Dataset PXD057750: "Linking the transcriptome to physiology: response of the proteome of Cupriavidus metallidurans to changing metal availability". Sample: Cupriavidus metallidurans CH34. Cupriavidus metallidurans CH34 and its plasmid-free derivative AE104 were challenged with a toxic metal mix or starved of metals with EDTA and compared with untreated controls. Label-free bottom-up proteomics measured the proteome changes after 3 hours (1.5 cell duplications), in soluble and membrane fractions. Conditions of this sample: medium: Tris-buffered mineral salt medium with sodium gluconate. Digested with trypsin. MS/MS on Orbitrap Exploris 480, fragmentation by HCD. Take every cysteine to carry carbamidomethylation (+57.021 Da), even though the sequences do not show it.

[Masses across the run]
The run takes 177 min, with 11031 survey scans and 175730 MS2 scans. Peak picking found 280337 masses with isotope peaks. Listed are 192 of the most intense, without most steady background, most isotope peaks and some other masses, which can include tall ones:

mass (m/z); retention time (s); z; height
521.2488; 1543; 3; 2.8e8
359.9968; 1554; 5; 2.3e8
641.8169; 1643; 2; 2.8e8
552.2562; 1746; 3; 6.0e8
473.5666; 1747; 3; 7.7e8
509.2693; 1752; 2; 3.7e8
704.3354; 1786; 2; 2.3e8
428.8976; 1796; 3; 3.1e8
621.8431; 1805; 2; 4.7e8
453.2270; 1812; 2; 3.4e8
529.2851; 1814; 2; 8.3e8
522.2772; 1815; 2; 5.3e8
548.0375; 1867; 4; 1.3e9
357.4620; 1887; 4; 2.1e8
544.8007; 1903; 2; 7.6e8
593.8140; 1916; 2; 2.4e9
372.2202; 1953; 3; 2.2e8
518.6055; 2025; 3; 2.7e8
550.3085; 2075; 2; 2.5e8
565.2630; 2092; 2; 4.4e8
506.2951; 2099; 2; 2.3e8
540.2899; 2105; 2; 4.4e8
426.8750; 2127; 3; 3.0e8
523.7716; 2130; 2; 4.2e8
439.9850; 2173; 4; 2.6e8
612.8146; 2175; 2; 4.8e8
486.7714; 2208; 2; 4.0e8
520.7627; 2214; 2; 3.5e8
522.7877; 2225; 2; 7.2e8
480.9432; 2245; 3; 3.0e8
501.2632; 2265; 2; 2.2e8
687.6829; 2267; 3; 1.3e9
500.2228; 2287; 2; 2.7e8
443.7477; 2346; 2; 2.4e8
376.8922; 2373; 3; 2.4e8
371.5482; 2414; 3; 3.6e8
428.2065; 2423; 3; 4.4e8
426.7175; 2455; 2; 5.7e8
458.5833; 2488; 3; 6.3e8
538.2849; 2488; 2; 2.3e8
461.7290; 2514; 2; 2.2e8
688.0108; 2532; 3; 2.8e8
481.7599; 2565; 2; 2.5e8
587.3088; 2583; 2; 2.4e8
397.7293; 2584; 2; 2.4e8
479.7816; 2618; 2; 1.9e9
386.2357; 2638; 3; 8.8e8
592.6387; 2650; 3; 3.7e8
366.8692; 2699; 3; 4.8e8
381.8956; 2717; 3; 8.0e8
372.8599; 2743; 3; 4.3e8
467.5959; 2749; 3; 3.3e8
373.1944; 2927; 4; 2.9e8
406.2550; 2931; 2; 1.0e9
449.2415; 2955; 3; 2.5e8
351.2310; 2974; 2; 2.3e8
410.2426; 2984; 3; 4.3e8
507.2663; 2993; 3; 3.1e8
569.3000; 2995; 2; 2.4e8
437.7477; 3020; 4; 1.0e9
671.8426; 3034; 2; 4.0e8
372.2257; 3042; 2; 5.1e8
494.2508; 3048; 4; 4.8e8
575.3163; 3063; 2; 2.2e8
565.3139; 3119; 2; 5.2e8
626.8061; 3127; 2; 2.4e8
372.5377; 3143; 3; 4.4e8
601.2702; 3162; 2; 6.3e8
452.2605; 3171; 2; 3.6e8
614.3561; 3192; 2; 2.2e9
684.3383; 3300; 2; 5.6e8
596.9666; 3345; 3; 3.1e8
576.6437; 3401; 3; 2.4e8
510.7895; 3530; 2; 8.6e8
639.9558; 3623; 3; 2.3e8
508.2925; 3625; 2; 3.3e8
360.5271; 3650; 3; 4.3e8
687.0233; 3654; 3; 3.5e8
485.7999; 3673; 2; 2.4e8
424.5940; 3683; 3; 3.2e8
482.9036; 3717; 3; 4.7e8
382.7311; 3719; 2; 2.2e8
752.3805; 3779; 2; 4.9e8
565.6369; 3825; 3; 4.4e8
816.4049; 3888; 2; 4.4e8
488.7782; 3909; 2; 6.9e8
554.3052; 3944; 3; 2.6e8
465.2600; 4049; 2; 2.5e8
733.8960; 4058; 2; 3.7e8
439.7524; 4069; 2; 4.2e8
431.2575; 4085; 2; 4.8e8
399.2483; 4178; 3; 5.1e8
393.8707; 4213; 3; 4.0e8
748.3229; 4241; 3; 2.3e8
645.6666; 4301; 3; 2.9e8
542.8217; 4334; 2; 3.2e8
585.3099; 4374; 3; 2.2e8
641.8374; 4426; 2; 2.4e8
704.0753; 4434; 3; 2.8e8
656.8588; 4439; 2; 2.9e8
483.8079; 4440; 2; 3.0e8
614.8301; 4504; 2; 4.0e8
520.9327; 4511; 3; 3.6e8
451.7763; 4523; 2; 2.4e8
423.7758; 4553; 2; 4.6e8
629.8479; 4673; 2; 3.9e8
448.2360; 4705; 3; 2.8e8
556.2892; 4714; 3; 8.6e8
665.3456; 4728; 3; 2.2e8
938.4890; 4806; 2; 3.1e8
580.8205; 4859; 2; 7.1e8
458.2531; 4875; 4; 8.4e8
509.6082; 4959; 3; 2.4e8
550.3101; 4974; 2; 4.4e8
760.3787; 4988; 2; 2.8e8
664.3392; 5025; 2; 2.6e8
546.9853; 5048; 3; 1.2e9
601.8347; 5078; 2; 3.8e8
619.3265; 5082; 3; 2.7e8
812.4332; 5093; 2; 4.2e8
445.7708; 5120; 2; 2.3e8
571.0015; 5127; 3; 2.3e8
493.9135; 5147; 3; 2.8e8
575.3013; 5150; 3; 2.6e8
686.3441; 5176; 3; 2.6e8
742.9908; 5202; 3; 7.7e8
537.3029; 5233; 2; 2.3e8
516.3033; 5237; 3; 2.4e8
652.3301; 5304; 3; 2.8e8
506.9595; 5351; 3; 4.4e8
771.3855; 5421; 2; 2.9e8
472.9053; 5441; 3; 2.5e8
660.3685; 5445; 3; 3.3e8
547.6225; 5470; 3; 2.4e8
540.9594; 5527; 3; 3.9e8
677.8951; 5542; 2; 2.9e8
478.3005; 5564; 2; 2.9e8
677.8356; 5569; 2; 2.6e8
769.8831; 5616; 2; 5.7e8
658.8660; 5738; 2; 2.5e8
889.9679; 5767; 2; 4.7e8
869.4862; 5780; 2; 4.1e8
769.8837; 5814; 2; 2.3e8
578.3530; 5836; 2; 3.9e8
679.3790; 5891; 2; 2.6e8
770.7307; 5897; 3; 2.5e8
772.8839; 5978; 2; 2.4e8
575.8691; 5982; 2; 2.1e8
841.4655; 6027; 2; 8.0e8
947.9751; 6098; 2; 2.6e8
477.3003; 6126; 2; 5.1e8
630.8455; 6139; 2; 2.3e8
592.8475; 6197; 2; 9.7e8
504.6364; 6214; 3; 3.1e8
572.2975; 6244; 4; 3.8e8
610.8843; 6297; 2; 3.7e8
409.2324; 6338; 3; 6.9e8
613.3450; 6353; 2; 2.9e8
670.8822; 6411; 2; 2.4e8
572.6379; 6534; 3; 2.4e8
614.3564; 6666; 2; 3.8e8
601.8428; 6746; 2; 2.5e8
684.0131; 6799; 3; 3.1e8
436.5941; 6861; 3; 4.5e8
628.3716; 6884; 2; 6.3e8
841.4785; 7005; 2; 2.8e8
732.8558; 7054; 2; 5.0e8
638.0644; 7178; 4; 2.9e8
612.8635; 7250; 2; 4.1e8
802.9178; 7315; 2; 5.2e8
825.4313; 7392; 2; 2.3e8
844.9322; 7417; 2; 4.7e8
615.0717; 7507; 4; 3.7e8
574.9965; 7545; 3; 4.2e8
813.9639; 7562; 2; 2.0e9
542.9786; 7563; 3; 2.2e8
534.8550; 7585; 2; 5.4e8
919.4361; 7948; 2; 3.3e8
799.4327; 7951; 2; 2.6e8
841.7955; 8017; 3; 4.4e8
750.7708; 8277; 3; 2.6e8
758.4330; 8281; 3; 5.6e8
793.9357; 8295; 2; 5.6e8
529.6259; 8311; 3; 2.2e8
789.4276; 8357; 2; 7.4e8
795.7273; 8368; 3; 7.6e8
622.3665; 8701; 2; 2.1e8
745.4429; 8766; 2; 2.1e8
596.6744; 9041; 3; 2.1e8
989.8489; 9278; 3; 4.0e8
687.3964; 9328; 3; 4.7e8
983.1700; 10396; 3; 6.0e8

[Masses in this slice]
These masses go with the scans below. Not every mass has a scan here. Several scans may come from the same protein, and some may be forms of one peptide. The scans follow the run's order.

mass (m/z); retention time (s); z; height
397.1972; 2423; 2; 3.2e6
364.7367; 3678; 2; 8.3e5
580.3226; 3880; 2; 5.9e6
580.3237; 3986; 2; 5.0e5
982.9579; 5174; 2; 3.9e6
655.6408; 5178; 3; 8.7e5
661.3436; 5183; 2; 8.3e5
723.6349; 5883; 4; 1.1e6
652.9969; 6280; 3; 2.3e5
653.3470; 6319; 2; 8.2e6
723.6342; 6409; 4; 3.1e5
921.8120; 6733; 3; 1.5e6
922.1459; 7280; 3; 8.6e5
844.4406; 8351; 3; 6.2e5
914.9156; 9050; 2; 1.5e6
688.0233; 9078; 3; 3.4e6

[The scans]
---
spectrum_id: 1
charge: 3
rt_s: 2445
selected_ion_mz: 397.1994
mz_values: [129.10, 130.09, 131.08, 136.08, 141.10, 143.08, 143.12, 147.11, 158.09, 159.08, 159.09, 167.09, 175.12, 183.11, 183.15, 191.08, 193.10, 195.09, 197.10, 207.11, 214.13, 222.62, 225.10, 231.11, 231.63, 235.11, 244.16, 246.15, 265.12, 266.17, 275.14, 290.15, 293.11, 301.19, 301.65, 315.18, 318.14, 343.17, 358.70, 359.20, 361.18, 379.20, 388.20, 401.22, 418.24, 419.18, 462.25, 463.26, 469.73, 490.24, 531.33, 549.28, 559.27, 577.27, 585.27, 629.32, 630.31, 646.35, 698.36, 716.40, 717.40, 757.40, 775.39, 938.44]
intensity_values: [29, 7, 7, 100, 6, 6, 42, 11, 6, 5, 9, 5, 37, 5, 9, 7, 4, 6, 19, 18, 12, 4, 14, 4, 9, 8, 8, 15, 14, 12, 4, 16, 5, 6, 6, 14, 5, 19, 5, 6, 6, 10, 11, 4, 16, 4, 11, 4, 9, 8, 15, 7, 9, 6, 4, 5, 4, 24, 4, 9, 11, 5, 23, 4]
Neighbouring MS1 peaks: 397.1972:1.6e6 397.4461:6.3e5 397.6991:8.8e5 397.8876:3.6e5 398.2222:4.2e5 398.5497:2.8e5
Top hit: unknown

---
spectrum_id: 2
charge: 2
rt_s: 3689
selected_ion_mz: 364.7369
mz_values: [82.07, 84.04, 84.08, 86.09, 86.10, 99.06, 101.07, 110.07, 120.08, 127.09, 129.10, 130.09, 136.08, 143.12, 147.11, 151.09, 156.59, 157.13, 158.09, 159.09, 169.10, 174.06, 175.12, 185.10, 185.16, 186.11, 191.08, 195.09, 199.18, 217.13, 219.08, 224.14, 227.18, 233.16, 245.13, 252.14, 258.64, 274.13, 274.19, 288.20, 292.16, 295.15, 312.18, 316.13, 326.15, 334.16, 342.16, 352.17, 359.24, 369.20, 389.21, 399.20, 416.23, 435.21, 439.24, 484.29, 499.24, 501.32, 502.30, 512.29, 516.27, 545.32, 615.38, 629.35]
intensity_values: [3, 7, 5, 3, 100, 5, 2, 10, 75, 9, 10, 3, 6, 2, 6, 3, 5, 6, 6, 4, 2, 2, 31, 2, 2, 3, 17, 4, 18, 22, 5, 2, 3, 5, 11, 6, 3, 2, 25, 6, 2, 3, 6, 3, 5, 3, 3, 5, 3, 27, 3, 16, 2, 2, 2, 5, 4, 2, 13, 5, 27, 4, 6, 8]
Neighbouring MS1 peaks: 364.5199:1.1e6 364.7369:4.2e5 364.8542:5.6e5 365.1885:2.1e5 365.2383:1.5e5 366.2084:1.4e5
Top hit: not identified

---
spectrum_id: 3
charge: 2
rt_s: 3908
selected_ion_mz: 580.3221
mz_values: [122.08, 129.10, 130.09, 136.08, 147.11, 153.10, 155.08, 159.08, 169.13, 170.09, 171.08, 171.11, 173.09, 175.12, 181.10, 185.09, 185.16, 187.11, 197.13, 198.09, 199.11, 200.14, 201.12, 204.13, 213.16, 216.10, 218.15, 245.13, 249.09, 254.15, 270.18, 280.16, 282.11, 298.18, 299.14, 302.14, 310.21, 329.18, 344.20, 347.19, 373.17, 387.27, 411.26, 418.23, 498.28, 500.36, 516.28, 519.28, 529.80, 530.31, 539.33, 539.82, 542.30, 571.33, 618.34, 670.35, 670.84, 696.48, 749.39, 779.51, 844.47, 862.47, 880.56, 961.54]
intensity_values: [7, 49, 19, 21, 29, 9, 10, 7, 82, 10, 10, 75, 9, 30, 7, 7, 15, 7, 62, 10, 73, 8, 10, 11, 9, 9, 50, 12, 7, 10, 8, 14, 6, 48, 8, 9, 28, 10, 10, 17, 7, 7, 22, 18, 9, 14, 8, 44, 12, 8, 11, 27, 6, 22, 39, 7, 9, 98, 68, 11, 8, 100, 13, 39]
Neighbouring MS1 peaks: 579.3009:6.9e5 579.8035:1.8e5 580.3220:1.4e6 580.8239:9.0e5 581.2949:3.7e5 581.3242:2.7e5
Top hit: TPVLMVTAEAK
Chance of being right: 99%
Source protein: Response regulator receiver domain protein (cheY, Q1LH10)
Explained peaks: 129.10 [y1-H2O]; 130.09 [y1-NH3]; 147.11 [y1]; 155.08 [int. TA-H2O]; 169.13 [int. PV-CO]; 171.11 [a2]; 173.09 [int. TA]; 181.10 [b2-H2O]; 185.16 [int. VL-CO]; 197.13 [int. PV]; 199.11 [b2]; 200.14 [y2-H2O]; 201.12 [y2-NH3]; 213.16 [int. VL]; 218.15 [y2]; 245.13 [int. LM]; 270.18 [a3]; 280.16 [b3-H2O]; 298.18 [b3]; 302.14 [int. TAE]; 310.21 [int. PVL]; 329.18 [y3-H2O]; 344.20 [int. VLM]; 347.19 [y3]; 373.17 [int. TAEA]; 411.26 [b4]; 418.23 [y4]; 519.28 [y5]; 529.80 [y10^2]; 542.30 [b5]; 618.34 [y6]; 749.39 [y7]; 862.47 [y8]; 961.54 [y9]

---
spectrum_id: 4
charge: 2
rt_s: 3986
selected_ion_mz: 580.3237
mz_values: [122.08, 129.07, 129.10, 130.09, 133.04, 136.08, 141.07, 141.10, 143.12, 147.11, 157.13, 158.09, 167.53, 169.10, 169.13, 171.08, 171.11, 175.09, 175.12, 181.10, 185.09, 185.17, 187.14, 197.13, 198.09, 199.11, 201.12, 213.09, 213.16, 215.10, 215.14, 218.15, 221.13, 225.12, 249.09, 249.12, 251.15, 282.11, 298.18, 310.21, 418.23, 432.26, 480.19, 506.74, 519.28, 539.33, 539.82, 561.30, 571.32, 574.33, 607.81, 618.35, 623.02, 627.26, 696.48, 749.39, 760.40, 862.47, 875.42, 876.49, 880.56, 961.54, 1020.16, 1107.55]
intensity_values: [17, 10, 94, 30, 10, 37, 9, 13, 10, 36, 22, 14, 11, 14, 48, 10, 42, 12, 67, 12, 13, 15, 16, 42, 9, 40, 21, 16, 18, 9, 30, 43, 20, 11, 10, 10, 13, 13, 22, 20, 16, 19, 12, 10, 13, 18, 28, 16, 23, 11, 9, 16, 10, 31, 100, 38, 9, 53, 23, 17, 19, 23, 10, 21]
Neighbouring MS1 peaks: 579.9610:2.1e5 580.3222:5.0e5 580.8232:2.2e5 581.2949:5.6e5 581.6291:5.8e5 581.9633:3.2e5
The same precursor as scan 3. Shared peaks include scan 3's y1, y2, y4, y5, y6, y7, y8 and y9.
Top hit: TPVLMVTAEAK
Chance of being right: 99%
Source protein: Response regulator receiver domain protein (cheY, Q1LH10)
Explained peaks: 129.10 [y1-H2O]; 130.09 [y1-NH3]; 147.11 [y1]; 171.11 [a2]; 181.10 [b2-H2O]; 199.11 [b2]; 201.12 [y2-NH3]; 218.15 [y2]; 298.18 [b3]; 310.21 [int. PVL]; 418.23 [y4]; 519.28 [y5]; 618.35 [y6]; 749.39 [y7]; 862.47 [y8]; 961.54 [y9]

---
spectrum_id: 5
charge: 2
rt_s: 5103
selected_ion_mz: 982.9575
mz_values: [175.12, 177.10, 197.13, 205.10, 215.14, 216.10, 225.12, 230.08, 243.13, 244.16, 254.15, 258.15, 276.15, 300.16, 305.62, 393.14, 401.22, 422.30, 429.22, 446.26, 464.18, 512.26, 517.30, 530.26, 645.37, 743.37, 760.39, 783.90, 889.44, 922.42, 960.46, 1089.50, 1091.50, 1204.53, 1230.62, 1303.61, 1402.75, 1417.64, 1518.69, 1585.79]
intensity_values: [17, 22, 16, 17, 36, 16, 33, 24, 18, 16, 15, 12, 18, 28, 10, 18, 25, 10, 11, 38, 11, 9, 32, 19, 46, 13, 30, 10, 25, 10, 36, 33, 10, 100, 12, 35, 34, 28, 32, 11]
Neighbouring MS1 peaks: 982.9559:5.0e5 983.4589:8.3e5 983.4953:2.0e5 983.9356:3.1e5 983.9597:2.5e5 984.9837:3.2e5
Top hit: ELGFTNVDEAEDGAAGLEK
Chance of being right: 99%
Source protein: Response regulator receiver domain protein (cheY, Q1LH10)
Explained peaks: 177.10 [int. GF-CO]; 205.10 [int. GF]; 215.14 [a2]; 216.10 [int. TN]; 225.12 [b2-H2O]; 243.13 [b2]; 258.15 [y2-H2O]; 276.15 [y2]; 300.16 [b3]; 429.22 [b4-H2O]; 446.26 [y4]; 517.30 [y5]; 530.26 [b5-H2O]; 645.37 [y7]; 743.37 [b7-H2O]; 760.39 [y8]; 889.44 [y9]; 960.46 [y10]; 1089.50 [y11]; 1204.53 [y12]; 1303.61 [y13]; 1417.64 [y14]; 1518.69 [y15]

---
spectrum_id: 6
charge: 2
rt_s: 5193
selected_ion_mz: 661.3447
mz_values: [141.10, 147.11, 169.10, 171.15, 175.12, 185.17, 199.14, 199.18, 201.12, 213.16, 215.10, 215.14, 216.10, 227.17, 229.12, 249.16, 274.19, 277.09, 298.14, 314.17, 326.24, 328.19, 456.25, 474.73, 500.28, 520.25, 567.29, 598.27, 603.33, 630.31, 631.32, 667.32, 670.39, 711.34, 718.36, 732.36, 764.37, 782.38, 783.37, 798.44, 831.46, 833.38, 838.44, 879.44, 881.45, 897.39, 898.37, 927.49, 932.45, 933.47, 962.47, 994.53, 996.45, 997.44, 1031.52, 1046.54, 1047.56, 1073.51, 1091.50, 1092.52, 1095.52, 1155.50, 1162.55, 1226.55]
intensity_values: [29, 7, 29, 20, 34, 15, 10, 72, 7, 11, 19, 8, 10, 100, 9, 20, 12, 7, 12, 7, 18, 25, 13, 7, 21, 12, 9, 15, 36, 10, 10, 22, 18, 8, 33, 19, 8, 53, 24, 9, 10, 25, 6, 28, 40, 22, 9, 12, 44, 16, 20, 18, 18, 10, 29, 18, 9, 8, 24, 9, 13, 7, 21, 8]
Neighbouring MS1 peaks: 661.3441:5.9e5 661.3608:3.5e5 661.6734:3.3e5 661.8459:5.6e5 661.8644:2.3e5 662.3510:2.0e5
Top hit: ILVVDDFPTM[+15.9949]R
Chance of being right: 99%
Source protein: Response regulator receiver domain protein (cheY, Q1LH10)
Explained peaks: 175.12 [y1]; 199.18 [a2]; 227.17 [b2]; 326.24 [b3]; 456.25 [y4-CH4SO]; 520.25 [y4]; 667.32 [y5]; 833.38 [y7-CH4SO]; 897.39 [y7]; 932.45 [y8-CH4SO]; 996.45 [y8]; 1031.52 [y9-CH4SO]; 1095.52 [y9]
Another precursor seems to contribute: M[+15.9949]PAAPNIATTAEQGLPEVR, 3+, precursor 661.34. Ions: 274.19 [y2]; 500.28 [y4]; 598.27 [b6]; 670.39 [y6]; 711.34 [b7]; 798.44 [y7]

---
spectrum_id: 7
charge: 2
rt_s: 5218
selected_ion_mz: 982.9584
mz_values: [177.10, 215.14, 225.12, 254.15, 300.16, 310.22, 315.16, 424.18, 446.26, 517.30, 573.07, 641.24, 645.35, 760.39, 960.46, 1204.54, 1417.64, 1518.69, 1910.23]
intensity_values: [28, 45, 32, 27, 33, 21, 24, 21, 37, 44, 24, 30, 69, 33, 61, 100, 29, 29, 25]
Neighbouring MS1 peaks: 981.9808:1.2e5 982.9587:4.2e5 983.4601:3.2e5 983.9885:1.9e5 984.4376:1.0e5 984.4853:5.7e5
Same precursor as scan 5, but 2 min later. The peaks in common include scan 5's y4, y5, y7, y8, y10, y12, y14 and y15.
Top hit: ELGFTNVDEAEDGAAGLEK
Chance of being right: 99%
Source protein: Response regulator receiver domain protein (cheY, Q1LH10)
Explained peaks: 215.14 [a2]; 225.12 [b2-H2O]; 300.16 [b3]; 446.26 [y4]; 517.30 [y5]; 645.35 [y7]; 760.39 [y8]; 960.46 [y10]; 1204.54 [y12]; 1417.64 [y14]; 1518.69 [y15]

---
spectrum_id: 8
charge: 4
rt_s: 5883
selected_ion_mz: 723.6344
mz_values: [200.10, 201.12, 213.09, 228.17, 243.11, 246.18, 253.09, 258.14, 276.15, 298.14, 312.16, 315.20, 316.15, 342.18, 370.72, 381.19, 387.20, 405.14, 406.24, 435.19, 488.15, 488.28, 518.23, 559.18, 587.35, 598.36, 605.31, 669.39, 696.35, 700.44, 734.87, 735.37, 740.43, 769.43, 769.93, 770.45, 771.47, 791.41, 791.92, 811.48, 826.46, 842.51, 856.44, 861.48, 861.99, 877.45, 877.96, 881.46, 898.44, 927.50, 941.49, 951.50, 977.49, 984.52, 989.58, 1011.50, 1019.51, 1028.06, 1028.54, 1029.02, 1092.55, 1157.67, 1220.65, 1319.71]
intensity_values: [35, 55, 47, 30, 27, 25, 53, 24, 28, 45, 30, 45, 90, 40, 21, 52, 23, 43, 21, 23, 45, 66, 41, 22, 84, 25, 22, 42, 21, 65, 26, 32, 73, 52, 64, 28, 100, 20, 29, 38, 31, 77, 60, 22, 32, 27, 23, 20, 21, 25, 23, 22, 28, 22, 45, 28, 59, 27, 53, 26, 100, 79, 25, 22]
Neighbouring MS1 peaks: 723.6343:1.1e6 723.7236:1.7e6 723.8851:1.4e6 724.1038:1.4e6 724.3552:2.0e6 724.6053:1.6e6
Top hit: KENIIAAAQAGAN[+0.9840]GYVVKPFTAATLDEK
Chance of being right: 80%
Could also be: another sequence or form [20%]
Source protein: Response regulator receiver domain protein (cheY, Q1LH10), if the peptide is right
Explained peaks: 200.10 [int. AGA]; 258.14 [b2]; 276.15 [y2]; 342.18 [int. AAAQ]; 370.72 [b7^2]; 406.24 [b8^2]; 435.19 [int. N[+0.9840]GYV]; 598.36 [b5]; 605.31 [y5]; 669.39 [b6]; 740.43 [b7]; 811.48 [b8]; 877.45 [y16^2]; 941.49 [y18^2]; 977.49 [y9-H2O]; 1092.55 [y10]; 1220.65 [y11]; 1319.71 [y12]

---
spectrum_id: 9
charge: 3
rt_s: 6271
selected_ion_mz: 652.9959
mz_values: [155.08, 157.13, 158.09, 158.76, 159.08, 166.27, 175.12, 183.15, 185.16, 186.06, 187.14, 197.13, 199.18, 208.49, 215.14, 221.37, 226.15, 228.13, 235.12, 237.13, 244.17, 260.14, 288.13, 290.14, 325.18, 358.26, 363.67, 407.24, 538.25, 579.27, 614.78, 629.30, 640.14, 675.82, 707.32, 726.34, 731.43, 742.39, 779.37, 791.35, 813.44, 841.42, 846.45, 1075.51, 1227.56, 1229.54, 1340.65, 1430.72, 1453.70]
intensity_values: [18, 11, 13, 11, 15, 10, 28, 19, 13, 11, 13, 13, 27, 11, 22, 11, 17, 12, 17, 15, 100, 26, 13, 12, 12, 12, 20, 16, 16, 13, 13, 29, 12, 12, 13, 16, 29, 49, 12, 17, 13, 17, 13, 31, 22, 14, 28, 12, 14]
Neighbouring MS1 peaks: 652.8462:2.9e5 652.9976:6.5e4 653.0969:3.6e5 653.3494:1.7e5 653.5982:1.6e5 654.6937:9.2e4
Top hit: no reliable match

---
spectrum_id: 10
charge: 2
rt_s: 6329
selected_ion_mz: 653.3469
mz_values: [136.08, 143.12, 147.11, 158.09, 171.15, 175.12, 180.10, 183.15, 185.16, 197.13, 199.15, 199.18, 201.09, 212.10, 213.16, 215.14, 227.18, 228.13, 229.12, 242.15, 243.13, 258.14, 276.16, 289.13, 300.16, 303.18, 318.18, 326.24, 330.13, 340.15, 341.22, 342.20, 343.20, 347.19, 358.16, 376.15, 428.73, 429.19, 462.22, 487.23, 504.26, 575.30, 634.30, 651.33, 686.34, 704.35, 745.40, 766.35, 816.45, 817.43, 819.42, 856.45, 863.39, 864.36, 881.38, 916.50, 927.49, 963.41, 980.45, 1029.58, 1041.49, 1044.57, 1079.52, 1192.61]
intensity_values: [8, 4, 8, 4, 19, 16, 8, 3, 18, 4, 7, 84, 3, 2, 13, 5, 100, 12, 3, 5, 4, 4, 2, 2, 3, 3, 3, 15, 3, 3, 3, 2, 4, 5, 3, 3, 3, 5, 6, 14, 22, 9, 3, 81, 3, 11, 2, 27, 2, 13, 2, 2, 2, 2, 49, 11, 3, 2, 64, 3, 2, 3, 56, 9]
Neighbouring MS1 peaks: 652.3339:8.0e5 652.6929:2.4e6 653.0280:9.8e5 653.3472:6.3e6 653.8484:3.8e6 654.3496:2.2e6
Against scan 6, the neutral mass is about 16.00 Da lighter. Shared peaks include that scan's b2, b3 and y1. Shifted by that mass: that scan's y4 to 504.26, y5 to 651.33, y7 to 881.38, y8 to 980.45, y9 to 1079.52.
Top hit: ILVVDDFPTMR
Chance of being right: 99%
Source protein: Response regulator receiver domain protein (cheY, Q1LH10)
Explained peaks: 158.09 [y1-NH3]; 175.12 [y1]; 185.16 [int. LV-CO]; 199.18 [a2]; 213.16 [int. LV]; 227.18 [b2]; 289.13 [y2-NH3]; 326.24 [b3]; 330.13 [int. VDD]; 487.23 [y4-NH3]; 504.26 [y4]; 634.30 [y5-NH3]; 651.33 [y5]; 766.35 [y6]; 864.36 [y7-NH3]; 881.38 [y7]; 963.41 [y8-NH3]; 980.45 [y8]; 1079.52 [y9]; 1192.61 [y10]
Another precursor seems to contribute: VQLQTTQGAIVIELDAEK, 3+, precursor 652.69. Ions: 147.11 [y1]; 228.13 [b2]; 276.16 [y2]; 341.22 [b3]; 347.19 [y3]; 462.22 [y4]; 704.35 [y6]; 817.43 [y7]; 856.45 [b8]; 916.50 [y8]; 927.49 [b9]; 1029.58 [y9]

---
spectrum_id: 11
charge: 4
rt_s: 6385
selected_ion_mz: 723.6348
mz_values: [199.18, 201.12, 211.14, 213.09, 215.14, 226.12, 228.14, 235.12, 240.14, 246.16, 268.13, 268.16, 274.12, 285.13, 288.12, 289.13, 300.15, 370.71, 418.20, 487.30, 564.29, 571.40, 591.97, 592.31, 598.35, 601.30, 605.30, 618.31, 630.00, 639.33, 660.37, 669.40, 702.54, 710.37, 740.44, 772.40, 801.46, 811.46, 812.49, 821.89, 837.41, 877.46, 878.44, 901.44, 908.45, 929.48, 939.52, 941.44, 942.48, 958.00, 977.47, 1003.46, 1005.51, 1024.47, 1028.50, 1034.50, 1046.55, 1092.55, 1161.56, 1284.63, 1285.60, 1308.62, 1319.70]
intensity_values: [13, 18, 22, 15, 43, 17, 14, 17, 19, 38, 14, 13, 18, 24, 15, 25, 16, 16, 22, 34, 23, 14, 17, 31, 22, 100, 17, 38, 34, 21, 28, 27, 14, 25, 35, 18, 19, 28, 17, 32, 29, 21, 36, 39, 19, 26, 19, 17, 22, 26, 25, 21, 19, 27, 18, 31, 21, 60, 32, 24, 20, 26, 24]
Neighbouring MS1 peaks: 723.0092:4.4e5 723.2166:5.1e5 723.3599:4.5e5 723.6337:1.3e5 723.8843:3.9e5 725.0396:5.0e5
Top hit: KENIIAAAQAGAN[+0.9840]GYVVKPFTAATLDEK
Chance of being right: 65%
Could also be: another sequence or form [35%]
Source protein: Response regulator receiver domain protein (cheY, Q1LH10), if the peptide is right
Explained peaks: 240.14 [b2-H2O]; 370.71 [b7^2]; 598.35 [b5]; 605.30 [y5]; 660.37 [y12^2]; 669.40 [b6]; 740.44 [b7]; 811.46 [b8]; 877.46 [y16^2]; 939.52 [b9]; 1092.55 [y10]; 1319.70 [y12]

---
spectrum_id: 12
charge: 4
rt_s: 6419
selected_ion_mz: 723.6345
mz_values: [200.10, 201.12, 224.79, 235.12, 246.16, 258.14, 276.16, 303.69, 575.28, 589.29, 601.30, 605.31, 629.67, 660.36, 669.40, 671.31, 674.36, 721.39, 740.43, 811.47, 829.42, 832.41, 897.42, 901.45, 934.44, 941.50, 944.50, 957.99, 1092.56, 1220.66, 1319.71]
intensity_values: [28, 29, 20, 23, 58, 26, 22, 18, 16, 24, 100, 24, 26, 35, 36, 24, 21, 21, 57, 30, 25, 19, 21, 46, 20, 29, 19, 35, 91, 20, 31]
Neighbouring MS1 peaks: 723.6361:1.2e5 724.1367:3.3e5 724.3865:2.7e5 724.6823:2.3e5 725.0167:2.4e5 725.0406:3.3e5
Top hit: KENIIAAAQAGAN[+0.9840]GYVVKPFTAATLDEK
Chance of being right: 90%
Source protein: Response regulator receiver domain protein (cheY, Q1LH10)
Explained peaks: 200.10 [int. AQ]; 258.14 [b2]; 276.16 [y2]; 605.31 [y5]; 660.36 [y12^2]; 669.40 [b6]; 740.43 [b7]; 811.47 [b8]; 941.50 [y18^2]; 1092.56 [y10]; 1220.66 [y11]; 1319.71 [y12]

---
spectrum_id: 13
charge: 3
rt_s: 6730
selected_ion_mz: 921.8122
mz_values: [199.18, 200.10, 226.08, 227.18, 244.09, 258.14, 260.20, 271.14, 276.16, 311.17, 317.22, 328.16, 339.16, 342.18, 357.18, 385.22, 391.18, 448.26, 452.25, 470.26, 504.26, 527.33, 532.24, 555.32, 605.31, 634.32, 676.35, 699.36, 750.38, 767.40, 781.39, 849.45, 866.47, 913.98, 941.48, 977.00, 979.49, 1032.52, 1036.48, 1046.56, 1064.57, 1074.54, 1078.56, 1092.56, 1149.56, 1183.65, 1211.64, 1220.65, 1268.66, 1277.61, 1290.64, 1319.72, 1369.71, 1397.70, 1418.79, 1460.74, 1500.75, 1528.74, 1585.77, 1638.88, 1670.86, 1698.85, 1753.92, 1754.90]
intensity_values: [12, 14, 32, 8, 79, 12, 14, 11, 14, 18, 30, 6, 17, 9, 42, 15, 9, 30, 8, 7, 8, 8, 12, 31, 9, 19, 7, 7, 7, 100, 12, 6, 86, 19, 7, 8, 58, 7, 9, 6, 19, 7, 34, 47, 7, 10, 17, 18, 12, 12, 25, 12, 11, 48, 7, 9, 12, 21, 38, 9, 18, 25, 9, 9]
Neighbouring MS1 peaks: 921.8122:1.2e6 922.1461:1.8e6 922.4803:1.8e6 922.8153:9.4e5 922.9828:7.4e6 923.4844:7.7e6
Relative to scan 12, this peptide measures about 128.09 Da lighter. The peaks in common include that scan's y2, y5, y10, y11, y12 and y18^2.
Top hit: ENIIAAAQAGAN[+0.9840]GYVVKPFTAATLDEK
Chance of being right: 95%
Source protein: Response regulator receiver domain protein (cheY, Q1LH10)
Explained peaks: 200.10 [int. AGA]; 226.08 [b2-H2O]; 244.09 [b2]; 258.14 [y2-H2O]; 271.14 [int. AAQ]; 276.16 [y2]; 328.16 [int. AQAG]; 339.16 [b3-H2O]; 342.18 [int. AAAQ]; 357.18 [b3]; 391.18 [y3]; 452.25 [b4-H2O]; 470.26 [b4]; 605.31 [y5]; 676.35 [y6]; 941.48 [y18^2]; 977.00 [y19^2]; 1032.52 [y20-NH3^2]; 1074.54 [y10-H2O]; 1092.56 [y10]; 1220.65 [y11]; 1319.72 [y12]; 1418.79 [y13]; 1638.88 [y15]

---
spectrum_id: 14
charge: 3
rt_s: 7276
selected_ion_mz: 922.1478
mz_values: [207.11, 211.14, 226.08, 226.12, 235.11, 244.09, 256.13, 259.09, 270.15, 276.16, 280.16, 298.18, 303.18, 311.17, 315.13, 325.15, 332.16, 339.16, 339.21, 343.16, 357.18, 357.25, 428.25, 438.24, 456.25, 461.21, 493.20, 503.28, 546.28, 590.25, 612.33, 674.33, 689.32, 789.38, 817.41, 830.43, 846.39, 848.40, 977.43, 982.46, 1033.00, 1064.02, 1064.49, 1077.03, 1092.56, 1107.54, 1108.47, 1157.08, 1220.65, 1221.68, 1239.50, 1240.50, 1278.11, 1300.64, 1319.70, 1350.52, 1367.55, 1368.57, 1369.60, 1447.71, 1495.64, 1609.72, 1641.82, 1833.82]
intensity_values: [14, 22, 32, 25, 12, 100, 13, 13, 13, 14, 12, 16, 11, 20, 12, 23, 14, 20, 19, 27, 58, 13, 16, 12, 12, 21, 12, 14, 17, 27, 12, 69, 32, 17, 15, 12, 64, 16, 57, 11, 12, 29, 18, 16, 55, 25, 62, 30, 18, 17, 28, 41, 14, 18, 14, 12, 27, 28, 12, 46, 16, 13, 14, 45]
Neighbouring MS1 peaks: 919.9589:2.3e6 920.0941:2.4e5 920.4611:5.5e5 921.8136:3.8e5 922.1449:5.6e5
Top hit: ENIIAAAQAGAN[+0.9840]GYVVKPFTAATLDEK isolated at M+1
Chance of being right: 85%
Could also be: another sequence or form [15%]
Source protein: Response regulator receiver domain protein (cheY, Q1LH10)
Explained peaks: 226.08 [b2-H2O]; 244.09 [b2]; 276.16 [y2]; 315.13 [int. AGAN[+0.9840]]; 339.16 [b3-H2O]; 357.18 [b3]; 612.33 [b6]; 830.43 [y8-H2O]; 1092.56 [y10]; 1107.54 [b12-H2O]; 1220.65 [y11]; 1300.64 [b26-NH3^2]; 1319.70 [y12]

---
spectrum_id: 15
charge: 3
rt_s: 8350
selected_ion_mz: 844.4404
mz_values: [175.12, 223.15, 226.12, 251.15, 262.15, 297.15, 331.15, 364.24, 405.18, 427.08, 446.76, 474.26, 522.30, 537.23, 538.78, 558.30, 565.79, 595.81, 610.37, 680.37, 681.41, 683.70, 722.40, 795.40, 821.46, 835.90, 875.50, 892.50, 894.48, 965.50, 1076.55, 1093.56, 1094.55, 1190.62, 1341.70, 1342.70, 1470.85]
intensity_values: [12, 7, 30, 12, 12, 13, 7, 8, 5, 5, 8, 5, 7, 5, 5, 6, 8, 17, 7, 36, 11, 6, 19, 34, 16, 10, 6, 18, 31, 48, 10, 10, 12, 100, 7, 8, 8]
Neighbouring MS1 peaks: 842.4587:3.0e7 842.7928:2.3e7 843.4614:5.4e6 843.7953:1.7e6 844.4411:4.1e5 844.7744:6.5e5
Top hit: NPHLLFVATSNFPQAVDSAFLSR
Chance of being right: 99%
Source protein: AAA ATPase, central region (Rmet_2342, Q1LKV7)
Explained peaks: 175.12 [y1]; 223.15 [int. HL-CO]; 226.12 [int. PQ]; 251.15 [int. HL]; 262.15 [y2]; 297.15 [int. PQA]; 331.15 [b3-H2O]; 364.24 [int. HLL]; 446.76 [b8^2]; 522.30 [y4]; 538.78 [y10-NH3^2]; 558.30 [b5-NH3]; 595.81 [y11^2]; 680.37 [y6]; 722.40 [b6]; 795.40 [y7]; 821.46 [b7]; 892.50 [b8]; 894.48 [y8]; 965.50 [y9]; 1076.55 [y10-NH3]; 1093.56 [y10]; 1190.62 [y11]; 1341.70 [b12]; 1342.70 [b12+i]

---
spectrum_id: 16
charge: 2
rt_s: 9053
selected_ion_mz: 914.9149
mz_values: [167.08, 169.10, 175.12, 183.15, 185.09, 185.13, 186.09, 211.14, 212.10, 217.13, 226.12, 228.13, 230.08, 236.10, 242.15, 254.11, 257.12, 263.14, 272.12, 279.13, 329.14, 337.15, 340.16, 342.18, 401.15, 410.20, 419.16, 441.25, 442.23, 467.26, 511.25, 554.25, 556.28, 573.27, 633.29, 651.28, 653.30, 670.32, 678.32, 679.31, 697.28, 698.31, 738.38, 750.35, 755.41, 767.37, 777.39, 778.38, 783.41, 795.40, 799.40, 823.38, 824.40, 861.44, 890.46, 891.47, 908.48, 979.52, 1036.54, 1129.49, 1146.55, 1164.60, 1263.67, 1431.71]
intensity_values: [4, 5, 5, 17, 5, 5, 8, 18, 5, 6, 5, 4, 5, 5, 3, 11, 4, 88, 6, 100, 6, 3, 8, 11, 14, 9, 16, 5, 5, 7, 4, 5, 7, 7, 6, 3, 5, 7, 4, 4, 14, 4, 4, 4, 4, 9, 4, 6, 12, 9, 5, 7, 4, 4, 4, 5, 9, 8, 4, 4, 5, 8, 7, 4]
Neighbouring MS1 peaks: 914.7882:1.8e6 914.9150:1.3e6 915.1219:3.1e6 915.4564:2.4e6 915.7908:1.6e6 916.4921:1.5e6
Top hit: unidentified

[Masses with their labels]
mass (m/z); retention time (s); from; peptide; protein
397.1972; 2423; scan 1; unknown; -
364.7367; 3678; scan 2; unknown; -
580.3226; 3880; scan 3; TPVLMVTAEAK; cheY
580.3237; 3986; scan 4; TPVLMVTAEAK; cheY
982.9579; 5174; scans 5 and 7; ELGFTNVDEAEDGAAGLEK; cheY
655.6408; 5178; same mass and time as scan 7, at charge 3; ELGFTNVDEAEDGAAGLEK; cheY
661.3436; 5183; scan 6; ILVVDDFPTM[+15.9949]R; cheY
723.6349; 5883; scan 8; KENIIAAAQAGAN[+0.9840]GYVVKPFTAATLDEK (uncertain); cheY, if the peptide is right
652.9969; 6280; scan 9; unknown; -
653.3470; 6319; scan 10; ILVVDDFPTMR; cheY
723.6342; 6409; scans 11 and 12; KENIIAAAQAGAN[+0.9840]GYVVKPFTAATLDEK; cheY
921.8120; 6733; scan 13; ENIIAAAQAGAN[+0.9840]GYVVKPFTAATLDEK; cheY
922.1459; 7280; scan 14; ENIIAAAQAGAN[+0.9840]GYVVKPFTAATLDEK isolated at M+1; cheY
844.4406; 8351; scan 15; NPHLLFVATSNFPQAVDSAFLSR; AAA ATPase, central region (Q1LKV7)
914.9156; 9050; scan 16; unknown; -
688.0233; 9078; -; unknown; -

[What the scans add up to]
- Scans 3, 4, 5, 6, 7, 10, 12, 13 and 14: 5 peptides of Response regulator receiver domain protein (cheY, Q1LH10). These scans cover residues 18-28, 37-55 and 91-129 of its 139 residues. Scans 8 and 11 may belong here too.